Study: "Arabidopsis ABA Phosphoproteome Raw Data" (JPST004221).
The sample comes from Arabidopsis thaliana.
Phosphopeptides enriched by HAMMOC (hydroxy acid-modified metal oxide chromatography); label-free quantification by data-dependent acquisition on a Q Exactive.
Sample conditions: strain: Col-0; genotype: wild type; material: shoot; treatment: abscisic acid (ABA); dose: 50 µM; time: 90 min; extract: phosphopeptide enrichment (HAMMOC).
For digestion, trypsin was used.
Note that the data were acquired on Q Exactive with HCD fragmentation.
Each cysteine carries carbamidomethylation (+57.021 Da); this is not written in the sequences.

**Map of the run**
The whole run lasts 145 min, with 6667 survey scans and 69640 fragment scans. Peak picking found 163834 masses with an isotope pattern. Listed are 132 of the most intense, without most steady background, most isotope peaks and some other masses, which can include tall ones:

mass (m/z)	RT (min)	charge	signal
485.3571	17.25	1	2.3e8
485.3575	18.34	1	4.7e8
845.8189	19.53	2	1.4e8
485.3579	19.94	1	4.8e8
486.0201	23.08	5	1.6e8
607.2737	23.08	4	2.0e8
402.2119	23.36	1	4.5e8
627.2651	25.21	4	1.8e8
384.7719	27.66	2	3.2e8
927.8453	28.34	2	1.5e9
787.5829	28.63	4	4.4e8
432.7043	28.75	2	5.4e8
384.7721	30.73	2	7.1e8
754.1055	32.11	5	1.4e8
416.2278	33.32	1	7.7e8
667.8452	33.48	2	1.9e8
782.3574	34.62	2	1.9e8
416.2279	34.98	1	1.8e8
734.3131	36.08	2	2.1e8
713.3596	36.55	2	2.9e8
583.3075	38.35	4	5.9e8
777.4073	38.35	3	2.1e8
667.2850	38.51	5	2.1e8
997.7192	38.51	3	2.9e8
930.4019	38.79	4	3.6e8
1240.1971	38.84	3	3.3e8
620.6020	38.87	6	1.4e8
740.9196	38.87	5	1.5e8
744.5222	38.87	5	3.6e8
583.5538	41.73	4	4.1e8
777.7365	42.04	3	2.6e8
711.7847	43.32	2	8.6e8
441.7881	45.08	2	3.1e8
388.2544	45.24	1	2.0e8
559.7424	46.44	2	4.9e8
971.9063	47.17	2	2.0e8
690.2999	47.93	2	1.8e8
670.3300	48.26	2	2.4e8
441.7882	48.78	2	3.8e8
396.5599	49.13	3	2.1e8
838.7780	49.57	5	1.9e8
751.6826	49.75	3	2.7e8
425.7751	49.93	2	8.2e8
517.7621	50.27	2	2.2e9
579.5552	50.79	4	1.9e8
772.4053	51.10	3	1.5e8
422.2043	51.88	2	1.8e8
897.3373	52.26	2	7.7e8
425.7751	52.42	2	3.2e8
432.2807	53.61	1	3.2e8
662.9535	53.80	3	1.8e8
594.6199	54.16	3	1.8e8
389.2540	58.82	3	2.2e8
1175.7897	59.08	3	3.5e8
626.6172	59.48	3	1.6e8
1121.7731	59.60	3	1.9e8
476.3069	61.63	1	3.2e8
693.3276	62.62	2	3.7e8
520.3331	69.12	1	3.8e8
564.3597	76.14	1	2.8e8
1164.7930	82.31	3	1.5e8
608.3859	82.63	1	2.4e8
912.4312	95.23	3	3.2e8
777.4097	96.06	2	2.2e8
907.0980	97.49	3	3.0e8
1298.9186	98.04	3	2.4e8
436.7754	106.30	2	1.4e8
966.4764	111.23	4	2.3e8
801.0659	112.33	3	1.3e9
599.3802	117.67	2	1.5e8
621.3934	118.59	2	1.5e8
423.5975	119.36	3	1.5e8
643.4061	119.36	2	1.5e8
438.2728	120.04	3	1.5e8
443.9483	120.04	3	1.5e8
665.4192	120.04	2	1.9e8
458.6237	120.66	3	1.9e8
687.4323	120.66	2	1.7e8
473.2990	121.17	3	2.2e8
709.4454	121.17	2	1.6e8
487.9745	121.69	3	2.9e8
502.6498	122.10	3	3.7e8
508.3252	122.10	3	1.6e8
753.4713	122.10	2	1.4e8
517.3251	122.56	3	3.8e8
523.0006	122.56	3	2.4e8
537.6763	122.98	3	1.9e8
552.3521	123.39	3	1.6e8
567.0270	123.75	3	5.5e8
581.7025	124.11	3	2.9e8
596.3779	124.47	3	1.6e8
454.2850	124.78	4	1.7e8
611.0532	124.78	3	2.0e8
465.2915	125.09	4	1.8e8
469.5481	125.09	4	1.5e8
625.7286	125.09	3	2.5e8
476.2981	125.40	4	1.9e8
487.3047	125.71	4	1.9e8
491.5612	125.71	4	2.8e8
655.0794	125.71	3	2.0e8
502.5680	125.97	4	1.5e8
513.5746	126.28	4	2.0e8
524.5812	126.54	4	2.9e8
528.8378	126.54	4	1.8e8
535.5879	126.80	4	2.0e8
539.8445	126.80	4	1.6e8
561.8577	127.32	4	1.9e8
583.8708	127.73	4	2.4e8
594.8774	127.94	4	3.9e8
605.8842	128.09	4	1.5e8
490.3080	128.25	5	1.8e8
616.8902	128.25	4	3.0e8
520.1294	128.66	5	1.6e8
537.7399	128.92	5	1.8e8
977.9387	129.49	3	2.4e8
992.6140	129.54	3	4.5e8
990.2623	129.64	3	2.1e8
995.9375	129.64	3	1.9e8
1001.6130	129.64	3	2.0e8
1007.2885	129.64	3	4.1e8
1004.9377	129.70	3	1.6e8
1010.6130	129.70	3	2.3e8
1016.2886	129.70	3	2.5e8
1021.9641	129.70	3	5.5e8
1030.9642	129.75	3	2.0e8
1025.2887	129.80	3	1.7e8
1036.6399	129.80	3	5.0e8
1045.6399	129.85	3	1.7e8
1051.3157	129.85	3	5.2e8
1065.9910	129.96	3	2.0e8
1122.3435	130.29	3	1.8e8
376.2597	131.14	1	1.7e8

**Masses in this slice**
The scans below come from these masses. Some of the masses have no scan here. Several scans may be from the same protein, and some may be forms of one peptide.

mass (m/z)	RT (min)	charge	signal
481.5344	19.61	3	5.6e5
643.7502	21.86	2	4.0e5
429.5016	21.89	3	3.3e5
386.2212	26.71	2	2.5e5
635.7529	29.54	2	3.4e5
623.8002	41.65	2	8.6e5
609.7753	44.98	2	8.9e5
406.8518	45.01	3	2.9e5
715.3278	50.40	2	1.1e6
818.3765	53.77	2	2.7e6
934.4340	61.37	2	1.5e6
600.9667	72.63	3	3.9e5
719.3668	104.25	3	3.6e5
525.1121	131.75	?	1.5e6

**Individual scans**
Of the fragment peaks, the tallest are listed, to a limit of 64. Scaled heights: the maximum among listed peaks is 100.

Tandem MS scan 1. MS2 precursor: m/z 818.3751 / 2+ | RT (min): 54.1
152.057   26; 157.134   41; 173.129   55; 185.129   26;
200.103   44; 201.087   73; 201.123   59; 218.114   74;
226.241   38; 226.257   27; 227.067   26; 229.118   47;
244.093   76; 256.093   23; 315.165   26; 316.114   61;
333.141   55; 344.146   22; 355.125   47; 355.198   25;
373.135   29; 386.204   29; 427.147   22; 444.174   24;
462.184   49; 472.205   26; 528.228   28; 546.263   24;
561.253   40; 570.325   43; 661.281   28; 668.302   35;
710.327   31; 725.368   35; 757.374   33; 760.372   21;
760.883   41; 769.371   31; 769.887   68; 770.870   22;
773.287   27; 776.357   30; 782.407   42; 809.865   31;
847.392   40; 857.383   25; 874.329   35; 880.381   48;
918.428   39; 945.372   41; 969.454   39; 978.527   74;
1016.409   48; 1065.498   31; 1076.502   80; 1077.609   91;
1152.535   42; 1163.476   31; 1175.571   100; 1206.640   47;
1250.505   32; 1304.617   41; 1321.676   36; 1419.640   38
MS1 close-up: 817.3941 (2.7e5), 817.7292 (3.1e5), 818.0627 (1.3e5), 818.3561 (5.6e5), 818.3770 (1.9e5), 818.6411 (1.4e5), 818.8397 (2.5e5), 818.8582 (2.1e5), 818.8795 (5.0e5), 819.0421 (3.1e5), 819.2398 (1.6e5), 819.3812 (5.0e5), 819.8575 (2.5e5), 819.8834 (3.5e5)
Peaks accounted for: 857.383 = y7, 769.371 = parent-98^2+, 809.865 = parent-17^2+
Peptide matches:
#1 [-17.0265]-QHQSLTTPSSPVY[+79.9663]K - low
#2 DLDSQFSSLS[+79.9663]LNTK at M+1 - very low
Another sequence also explains some of the peaks.

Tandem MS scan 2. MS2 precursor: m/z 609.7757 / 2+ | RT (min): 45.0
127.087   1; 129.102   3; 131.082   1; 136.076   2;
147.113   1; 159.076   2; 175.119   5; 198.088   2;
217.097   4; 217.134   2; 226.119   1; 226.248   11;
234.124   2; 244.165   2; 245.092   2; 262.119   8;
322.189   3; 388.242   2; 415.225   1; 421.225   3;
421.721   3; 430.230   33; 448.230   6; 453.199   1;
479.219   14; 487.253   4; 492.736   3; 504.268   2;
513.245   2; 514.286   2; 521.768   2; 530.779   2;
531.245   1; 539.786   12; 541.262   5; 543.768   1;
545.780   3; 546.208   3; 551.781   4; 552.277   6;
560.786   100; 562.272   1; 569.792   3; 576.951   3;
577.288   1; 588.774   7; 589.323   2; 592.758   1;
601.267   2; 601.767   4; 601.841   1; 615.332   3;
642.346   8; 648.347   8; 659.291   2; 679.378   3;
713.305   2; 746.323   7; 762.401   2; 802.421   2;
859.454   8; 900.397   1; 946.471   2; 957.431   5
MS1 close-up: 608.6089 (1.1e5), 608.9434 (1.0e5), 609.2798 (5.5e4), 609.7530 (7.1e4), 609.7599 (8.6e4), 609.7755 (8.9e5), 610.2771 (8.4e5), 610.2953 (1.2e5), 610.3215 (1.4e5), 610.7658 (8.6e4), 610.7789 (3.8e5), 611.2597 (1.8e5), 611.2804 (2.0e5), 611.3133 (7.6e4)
Peaks accounted for: 175.119 = y1, 388.242 = y3, 713.305 = y6, 957.431 = y8, 479.219 = y8^2+, 262.119 = b2, 514.286 = y5-98, 615.332 = y6-98, 762.401 = y7-98, 859.454 = y8-98, 430.230 = y8-98^2+, 487.253 = y9-98^2+, 245.092 = b2-17, 234.124 = a2, 560.786 = parent-98^2+, 601.267 = parent-17^2+, 131.082 = int(TG-28), 159.076 = int(TG)
Peptide matches:
#1 FNPFTGS[+79.9663]GRR - high
#2 FNPFT[+79.9663]GSGRR - very low
Localization is not certain.

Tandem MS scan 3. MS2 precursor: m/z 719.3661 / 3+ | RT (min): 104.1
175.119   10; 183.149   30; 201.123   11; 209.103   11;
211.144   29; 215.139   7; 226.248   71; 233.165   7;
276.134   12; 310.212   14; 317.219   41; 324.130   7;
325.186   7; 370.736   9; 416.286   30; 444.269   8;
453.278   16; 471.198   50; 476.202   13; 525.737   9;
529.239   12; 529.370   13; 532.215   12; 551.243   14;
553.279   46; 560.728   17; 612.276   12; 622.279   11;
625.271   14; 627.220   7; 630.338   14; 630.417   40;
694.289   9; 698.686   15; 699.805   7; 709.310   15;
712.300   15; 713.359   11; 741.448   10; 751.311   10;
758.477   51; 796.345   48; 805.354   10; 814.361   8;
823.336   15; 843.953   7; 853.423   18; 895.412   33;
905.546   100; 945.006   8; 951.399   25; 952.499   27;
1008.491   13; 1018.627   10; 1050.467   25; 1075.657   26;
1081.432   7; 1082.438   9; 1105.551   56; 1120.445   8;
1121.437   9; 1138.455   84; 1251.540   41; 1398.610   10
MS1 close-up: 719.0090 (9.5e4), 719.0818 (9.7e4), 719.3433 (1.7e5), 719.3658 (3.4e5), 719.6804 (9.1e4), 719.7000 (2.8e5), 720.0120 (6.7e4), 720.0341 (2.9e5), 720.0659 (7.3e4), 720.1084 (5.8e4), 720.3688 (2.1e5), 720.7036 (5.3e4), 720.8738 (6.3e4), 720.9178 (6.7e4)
Peaks accounted for: 317.219 = y3, 416.286 = y4, 529.370 = y5, 630.417 = y6, 758.477 = y7, 905.546 = y8, 453.278 = y8^2+, 1018.627 = y9, 1075.657 = y10, 209.103 = b2, 324.130 = b3, 471.198 = b4, 625.271 = b6, 712.300 = b7, 1081.432 = b11, 1138.455 = b12, 1251.540 = b13, 1398.610 = b14, 699.805 = b14^2+, 814.361 = b16^2+, 741.448 = y7-17, 370.736 = y7-18^2+, 444.269 = y8-18^2+, 694.289 = b7-18, 532.215 = b11-18^2+, 1120.445 = b12-18, 1121.437 = b12-17, 560.728 = b12-18^2+, 805.354 = b16-18^2+, 713.359 = parent-18^3+, 215.139 = int(TI), 276.134 = int(FQ), 1082.438 = b11 isotope
Peptide matches:
#1 HADFPGSNN[-17.0265]GTGLFQTIVGLK - very low
#2 HADFPGSN[-17.0265]NGTGLFQTIVGLK - very low
Localization is not certain.

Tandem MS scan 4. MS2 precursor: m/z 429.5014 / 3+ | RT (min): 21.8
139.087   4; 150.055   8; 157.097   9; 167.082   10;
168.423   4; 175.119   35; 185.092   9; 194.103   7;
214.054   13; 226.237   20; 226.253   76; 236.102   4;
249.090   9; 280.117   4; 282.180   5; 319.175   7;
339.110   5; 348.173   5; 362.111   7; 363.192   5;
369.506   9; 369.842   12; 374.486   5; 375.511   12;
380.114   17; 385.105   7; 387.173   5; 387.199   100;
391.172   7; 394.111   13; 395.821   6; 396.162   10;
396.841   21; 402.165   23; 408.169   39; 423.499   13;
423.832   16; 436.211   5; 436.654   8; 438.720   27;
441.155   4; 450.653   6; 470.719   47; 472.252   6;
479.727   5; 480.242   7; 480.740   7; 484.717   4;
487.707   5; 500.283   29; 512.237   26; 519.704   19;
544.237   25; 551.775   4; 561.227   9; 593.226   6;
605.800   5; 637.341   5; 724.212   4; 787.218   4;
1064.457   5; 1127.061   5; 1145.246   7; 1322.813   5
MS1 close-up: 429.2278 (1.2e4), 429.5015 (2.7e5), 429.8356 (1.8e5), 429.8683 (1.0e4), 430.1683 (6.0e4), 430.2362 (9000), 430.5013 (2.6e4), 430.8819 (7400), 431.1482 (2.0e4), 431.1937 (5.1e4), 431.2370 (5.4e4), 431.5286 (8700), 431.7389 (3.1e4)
Peaks accounted for: 175.119 = y1, 387.199 = y3, 194.103 = y3^2+, 500.283 = y4, 637.341 = y5, 319.175 = y5^2+, 436.211 = y7^2+, 519.704 = y8^2+, 593.226 = y9^2+, 395.821 = y9^3+, 249.090 = b2, 787.218 = b6, 394.111 = b6^2+, 450.653 = b7^2+, 470.719 = y8-98^2+, 487.707 = y8-64^2+, 544.237 = y9-98^2+, 561.227 = y9-64^2+, 185.092 = b2-64, 385.105 = b6-18^2+, 396.841 = parent-98^3+, 408.169 = parent-64^3+, 423.499 = parent-18^3+, 423.832 = parent-18^3+ isotope
Peptide matches:
#1 TM[+15.9949]S[+79.9663]M[+15.9949]SHLPDR - high
#2 TM[+15.9949]SM[+15.9949]S[+79.9663]HLPDR - very low
Localization is not certain.

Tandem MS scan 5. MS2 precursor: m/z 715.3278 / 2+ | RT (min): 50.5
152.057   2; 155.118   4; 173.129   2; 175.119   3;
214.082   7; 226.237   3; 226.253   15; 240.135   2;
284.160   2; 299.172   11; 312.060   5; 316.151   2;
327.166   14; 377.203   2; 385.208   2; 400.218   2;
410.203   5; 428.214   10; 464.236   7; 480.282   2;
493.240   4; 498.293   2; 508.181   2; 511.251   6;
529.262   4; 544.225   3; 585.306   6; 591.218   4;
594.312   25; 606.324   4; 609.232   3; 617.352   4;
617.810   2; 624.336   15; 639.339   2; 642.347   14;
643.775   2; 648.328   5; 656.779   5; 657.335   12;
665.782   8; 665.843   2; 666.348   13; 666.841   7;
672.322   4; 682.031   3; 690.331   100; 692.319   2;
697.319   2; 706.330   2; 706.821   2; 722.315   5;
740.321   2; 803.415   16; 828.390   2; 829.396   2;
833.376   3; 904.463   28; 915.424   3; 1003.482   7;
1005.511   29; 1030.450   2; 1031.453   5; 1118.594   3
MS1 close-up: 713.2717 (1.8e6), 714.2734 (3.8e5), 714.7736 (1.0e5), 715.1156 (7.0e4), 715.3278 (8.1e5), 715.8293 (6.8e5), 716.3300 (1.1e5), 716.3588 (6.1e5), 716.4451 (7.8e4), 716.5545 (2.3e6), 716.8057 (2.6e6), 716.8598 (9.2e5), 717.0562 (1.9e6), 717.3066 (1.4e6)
Peaks accounted for: 377.203 = y3, 464.236 = y4, 690.331 = y6, 803.415 = y7, 904.463 = y8, 1005.511 = y9, 1118.594 = y10, 312.060 = b3, 740.321 = b7, 672.322 = y6-18, 594.312 = y11-98^2+, 214.082 = b3-98, 327.166 = b4-98, 428.214 = b5-98, 508.181 = b5-18, 529.262 = b6-98, 609.232 = b6-18, 642.347 = b7-98, 722.315 = b7-18, 544.225 = int(PESTE)
Peptide matches:
#1 SGS[+79.9663]LTTIPESTEK - high
#2 S[+79.9663]GSLTTIPESTEK - very low
Localization is not certain.

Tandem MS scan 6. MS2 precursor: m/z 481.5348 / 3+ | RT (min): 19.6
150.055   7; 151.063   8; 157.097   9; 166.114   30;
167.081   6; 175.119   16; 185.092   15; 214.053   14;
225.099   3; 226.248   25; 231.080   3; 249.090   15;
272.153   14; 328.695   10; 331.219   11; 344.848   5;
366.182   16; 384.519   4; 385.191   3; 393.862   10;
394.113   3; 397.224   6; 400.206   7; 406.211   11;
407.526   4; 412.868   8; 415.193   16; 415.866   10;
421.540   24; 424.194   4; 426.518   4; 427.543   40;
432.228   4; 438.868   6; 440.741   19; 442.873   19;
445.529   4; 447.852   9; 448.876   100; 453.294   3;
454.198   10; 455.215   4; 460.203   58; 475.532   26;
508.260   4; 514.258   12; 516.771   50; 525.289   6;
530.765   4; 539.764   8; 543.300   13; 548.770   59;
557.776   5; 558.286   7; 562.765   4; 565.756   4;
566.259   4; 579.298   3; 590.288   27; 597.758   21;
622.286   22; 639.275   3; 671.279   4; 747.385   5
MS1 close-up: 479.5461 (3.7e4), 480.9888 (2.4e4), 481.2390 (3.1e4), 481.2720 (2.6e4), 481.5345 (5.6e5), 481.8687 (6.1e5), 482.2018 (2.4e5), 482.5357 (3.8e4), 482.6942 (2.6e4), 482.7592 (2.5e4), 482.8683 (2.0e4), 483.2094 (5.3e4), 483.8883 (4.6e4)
Compared with scan 4, the neutral mass is about 156.10 Da heavier. Shared peaks include that scan's b2, b6^2+ and y1. Shifted by that mass, divided by the ion's charge: scan 4's y3 to 543.300 (y4 here), y3^2+ to 272.153 (y4^2+ here), y5^2+ to 397.224 (y6^2+ here), y7^2+ to 514.258 (y8^2+ here), y8^2+ to 597.758 (y9^2+ here).
Peaks accounted for: 175.119 = y1, 331.219 = y2, 166.114 = y2^2+, 543.300 = y4, 272.153 = y4^2+, 328.695 = y5^2+, 397.224 = y6^2+, 440.741 = y7^2+, 514.258 = y8^2+, 597.758 = y9^2+, 671.279 = y10^2+, 447.852 = y10^3+, 249.090 = b2, 394.113 = b6^2+, 525.289 = y4-18, 432.228 = y7-17^2+, 548.770 = y9-98^2+, 565.756 = y9-64^2+, 622.286 = y10-98^2+, 639.275 = y10-64^2+, 185.092 = b2-64, 231.080 = b2-18, 448.876 = parent-98^3+, 460.203 = parent-64^3+, 475.532 = parent-18^3+, 225.099 = int(SH), 566.259 = y9-64^2+ isotope
Peptide matches:
#1 TM[+15.9949]S[+79.9663]M[+15.9949]SHLPDRR - very high

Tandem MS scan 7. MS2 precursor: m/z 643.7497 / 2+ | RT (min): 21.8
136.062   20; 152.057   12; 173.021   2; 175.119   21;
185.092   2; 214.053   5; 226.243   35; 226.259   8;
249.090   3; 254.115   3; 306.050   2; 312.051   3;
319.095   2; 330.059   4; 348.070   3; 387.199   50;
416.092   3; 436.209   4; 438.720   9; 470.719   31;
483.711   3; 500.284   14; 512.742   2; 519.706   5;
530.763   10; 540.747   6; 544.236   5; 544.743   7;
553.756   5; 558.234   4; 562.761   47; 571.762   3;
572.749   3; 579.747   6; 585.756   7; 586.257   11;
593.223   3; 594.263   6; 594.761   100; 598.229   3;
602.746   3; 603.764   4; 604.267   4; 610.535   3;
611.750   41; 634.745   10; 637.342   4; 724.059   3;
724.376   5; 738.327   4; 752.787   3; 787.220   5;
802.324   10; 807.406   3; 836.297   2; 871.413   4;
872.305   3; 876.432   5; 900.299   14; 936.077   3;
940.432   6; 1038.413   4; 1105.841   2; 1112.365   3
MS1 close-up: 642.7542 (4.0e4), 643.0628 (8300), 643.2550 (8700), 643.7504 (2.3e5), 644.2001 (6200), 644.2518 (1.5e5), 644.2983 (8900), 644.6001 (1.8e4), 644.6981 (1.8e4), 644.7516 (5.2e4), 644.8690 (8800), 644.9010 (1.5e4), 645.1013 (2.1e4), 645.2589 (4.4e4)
The same neutral mass as scan 4, at another charge and at about the same time. The peaks in common include that scan's b6, y1, y3, y4, y5, y7^2+, y8^2+ and y9^2+.
Peaks accounted for: 175.119 = y1, 387.199 = y3, 500.284 = y4, 637.342 = y5, 724.376 = y6, 871.413 = y7, 436.209 = y7^2+, 1038.413 = y8, 519.706 = y8^2+, 593.223 = y9^2+, 249.090 = b2, 416.092 = b3, 787.220 = b6, 900.299 = b7, 1112.365 = b9, 807.406 = y7-64, 940.432 = y8-98, 470.719 = y8-98^2+, 544.236 = y9-98^2+, 185.092 = b2-64, 802.324 = b7-98, 836.297 = b7-64, 872.305 = a7, 594.761 = parent-98^2+, 611.750 = parent-64^2+, 634.745 = parent-18^2+
Peptide matches:
#1 TM[+15.9949]S[+79.9663]M[+15.9949]SHLPDR - very high

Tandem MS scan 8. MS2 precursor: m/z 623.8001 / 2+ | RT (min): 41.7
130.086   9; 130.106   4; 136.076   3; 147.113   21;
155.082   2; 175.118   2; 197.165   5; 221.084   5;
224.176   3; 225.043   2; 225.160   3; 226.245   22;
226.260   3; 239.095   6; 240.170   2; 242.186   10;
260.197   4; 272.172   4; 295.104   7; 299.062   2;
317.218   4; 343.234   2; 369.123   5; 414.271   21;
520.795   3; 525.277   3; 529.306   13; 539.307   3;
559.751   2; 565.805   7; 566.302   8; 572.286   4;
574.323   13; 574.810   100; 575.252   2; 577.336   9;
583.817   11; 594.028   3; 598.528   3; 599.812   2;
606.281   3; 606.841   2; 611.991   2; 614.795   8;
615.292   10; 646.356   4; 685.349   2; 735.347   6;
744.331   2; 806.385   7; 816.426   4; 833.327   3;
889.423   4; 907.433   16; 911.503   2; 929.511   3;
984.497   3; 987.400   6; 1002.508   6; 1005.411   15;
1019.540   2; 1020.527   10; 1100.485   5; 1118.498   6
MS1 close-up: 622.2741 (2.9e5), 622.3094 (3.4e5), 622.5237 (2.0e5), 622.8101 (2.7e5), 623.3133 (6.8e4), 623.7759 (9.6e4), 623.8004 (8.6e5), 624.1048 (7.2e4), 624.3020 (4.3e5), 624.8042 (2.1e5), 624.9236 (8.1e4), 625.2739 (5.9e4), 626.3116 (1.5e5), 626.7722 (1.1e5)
Peaks accounted for: 147.113 = y1, 260.197 = y2, 317.218 = y3, 414.271 = y4, 577.336 = y5, 744.331 = y6, 1005.411 = y8, 1118.498 = y9, 559.751 = y9^2+, 242.186 = b2, 343.234 = b3, 833.327 = b6, 987.400 = b8, 1100.485 = b9, 130.086 = y1-17, 646.356 = y6-98, 806.385 = y7-98, 907.433 = y8-98, 1020.527 = y9-98, 224.176 = b2-18, 225.160 = b2-17, 572.286 = b5-98, 735.347 = b6-98, 889.423 = b8-98, 1002.508 = b9-98, 574.810 = parent-98^2+, 614.795 = parent-18^2+, 155.082 = int(PG), 136.076 = Y immonium, 615.292 = parent-18^2+ isotope
Peptide matches:
#1 KLTCS[+79.9663]YPGIK - very high

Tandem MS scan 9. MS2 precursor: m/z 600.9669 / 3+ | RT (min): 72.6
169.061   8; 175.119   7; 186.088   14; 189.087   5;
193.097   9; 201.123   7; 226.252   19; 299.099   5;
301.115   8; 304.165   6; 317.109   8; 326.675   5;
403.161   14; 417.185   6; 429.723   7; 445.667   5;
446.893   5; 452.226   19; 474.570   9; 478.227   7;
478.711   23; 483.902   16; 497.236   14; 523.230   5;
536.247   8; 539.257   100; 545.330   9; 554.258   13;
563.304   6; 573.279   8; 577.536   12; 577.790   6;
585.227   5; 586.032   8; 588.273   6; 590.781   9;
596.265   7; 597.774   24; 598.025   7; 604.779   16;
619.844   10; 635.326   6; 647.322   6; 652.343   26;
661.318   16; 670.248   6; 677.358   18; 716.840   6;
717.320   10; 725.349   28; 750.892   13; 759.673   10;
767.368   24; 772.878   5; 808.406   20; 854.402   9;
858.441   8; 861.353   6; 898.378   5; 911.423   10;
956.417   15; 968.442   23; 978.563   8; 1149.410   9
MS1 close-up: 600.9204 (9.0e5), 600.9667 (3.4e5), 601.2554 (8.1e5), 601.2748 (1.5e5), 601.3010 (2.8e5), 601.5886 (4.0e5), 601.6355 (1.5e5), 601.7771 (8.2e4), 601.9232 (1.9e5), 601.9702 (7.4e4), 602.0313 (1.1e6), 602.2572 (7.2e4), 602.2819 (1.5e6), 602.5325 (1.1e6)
Peaks accounted for: 978.563 = y8, 563.304 = y9^2+, 619.844 = y10^2+, 677.358 = y11^2+, 750.892 = y12^2+, 808.406 = y13^2+, 186.088 = b2, 301.115 = b3, 169.061 = b2-17
Peptide matches:
#1 ANDFDLM[+15.9949]YEQVKALK - high

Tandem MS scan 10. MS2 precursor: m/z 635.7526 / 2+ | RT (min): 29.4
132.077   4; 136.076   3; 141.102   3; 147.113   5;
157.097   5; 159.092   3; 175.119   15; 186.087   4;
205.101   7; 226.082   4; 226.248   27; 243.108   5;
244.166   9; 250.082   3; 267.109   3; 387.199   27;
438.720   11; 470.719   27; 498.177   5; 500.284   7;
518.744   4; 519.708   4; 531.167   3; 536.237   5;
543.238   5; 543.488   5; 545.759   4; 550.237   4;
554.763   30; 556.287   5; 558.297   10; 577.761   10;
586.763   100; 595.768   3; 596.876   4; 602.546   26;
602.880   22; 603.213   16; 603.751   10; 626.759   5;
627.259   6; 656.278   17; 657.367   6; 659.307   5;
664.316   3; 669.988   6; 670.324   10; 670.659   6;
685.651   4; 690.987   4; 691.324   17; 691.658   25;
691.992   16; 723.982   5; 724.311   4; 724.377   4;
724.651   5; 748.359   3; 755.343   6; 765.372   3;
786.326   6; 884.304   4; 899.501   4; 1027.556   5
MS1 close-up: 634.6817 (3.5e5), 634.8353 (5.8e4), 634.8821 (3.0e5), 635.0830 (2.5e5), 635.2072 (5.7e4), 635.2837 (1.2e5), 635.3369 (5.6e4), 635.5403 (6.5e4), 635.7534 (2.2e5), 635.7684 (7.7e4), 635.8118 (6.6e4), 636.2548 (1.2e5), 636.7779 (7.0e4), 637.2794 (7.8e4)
Relative to scan 4, the neutral mass is about 15.99 Da lighter. Shared peaks include scan 4's y1, y3, y4 and y8^2+.
Peaks accounted for: 175.119 = y1, 387.199 = y3, 500.284 = y4, 724.377 = y6, 519.708 = y8^2+, 884.304 = b7, 470.719 = y8-98^2+, 536.237 = y9-98^2+, 786.326 = b7-98, 205.101 = a2, 586.763 = parent-98^2+, 603.751 = parent-64^2+
Peptide matches:
#1 TMS[+79.9663]M[+15.9949]SHLPDR - moderate
#2 TMSM[+15.9949]S[+79.9663]HLPDR - very low
Localization is not certain.

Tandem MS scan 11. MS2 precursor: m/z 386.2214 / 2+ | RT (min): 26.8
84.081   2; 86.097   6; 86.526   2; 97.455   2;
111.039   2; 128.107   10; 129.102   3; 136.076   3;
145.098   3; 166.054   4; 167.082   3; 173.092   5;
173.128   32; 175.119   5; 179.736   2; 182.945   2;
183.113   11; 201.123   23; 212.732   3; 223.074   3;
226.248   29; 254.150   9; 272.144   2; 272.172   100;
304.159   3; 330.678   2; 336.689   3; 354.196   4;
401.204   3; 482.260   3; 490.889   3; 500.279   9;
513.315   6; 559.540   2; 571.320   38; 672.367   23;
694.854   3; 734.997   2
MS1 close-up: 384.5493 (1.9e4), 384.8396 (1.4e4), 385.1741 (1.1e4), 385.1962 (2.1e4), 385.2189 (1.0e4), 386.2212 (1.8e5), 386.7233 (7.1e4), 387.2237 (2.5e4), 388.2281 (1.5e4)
Peaks accounted for: 175.119 = y1, 272.172 = y2, 571.320 = y5, 672.367 = y6, 336.689 = y6^2+, 201.123 = b2, 183.113 = b2-18, 254.150 = b3-18, 482.260 = b5-18, 173.128 = a2, 145.098 = int(TA-28), 173.092 = int(TA), 401.204 = int(TALD), 86.097 = L/I immonium
Peptide matches:
#1 VTALDPR - moderate

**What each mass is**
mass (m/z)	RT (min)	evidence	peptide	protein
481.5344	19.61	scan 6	TM[+15.9949]S[+79.9663]M[+15.9949]SHLPDRR	AT5g41810/K16L22_9 (Q9FJ33)
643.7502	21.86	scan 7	TM[+15.9949]S[+79.9663]M[+15.9949]SHLPDR	AT5g41810/K16L22_9 (Q9FJ33)
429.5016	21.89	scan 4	TM[+15.9949]S[+79.9663]M[+15.9949]SHLPDR (site uncertain)	AT5g41810/K16L22_9 (Q9FJ33)
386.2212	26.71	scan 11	VTALDPR (uncertain)	At1g32060, if the peptide is right
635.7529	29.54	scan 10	TMS[+79.9663]M[+15.9949]SHLPDR (site uncertain)	AT5g41810/K16L22_9 (Q9FJ33)
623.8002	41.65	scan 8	KLTCS[+79.9663]YPGIK	At1g32060
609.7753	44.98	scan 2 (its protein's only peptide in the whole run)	FNPFTGS[+79.9663]GRR (site uncertain)	hypothetical protein (A0A5S9WZU6) (rests on one peptide)
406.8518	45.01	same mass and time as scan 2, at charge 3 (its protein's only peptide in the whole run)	FNPFTGS[+79.9663]GRR (site uncertain)	hypothetical protein (A0A5S9WZU6) (rests on one peptide)
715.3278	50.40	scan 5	SGS[+79.9663]LTTIPESTEK (site uncertain)	AT5g41810/K16L22_9 (Q9FJ33)
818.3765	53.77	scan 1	[-17.0265]-QHQSLTTPSSPVY[+79.9663]K (uncertain)	AT5g41810/K16L22_9 (Q9FJ33), if the peptide is right
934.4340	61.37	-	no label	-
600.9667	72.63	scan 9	ANDFDLM[+15.9949]YEQVKALK	At1g32060
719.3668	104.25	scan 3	HADFPGSNN[-17.0265]GTGLFQTIVGLK (only a guess)	At1g32060, if the peptide is right
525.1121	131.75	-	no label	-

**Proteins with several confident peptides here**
- Scans 4, 5, 6, 7 and 10: 3 peptides of AT5g41810/K16L22_9 (At5g41810, Q9FJ33). These scans cover residues 153-163 and 247-259 of its 288 residues. Scan 1 may belong here too.
- Scans 8 and 9: 2 peptides of Phosphoribulokinase, chloroplastic (At1g32060, P25697). These scans cover residues 124-138 and 292-301 of its 395 residues. Scans 3 and 11 may belong here too.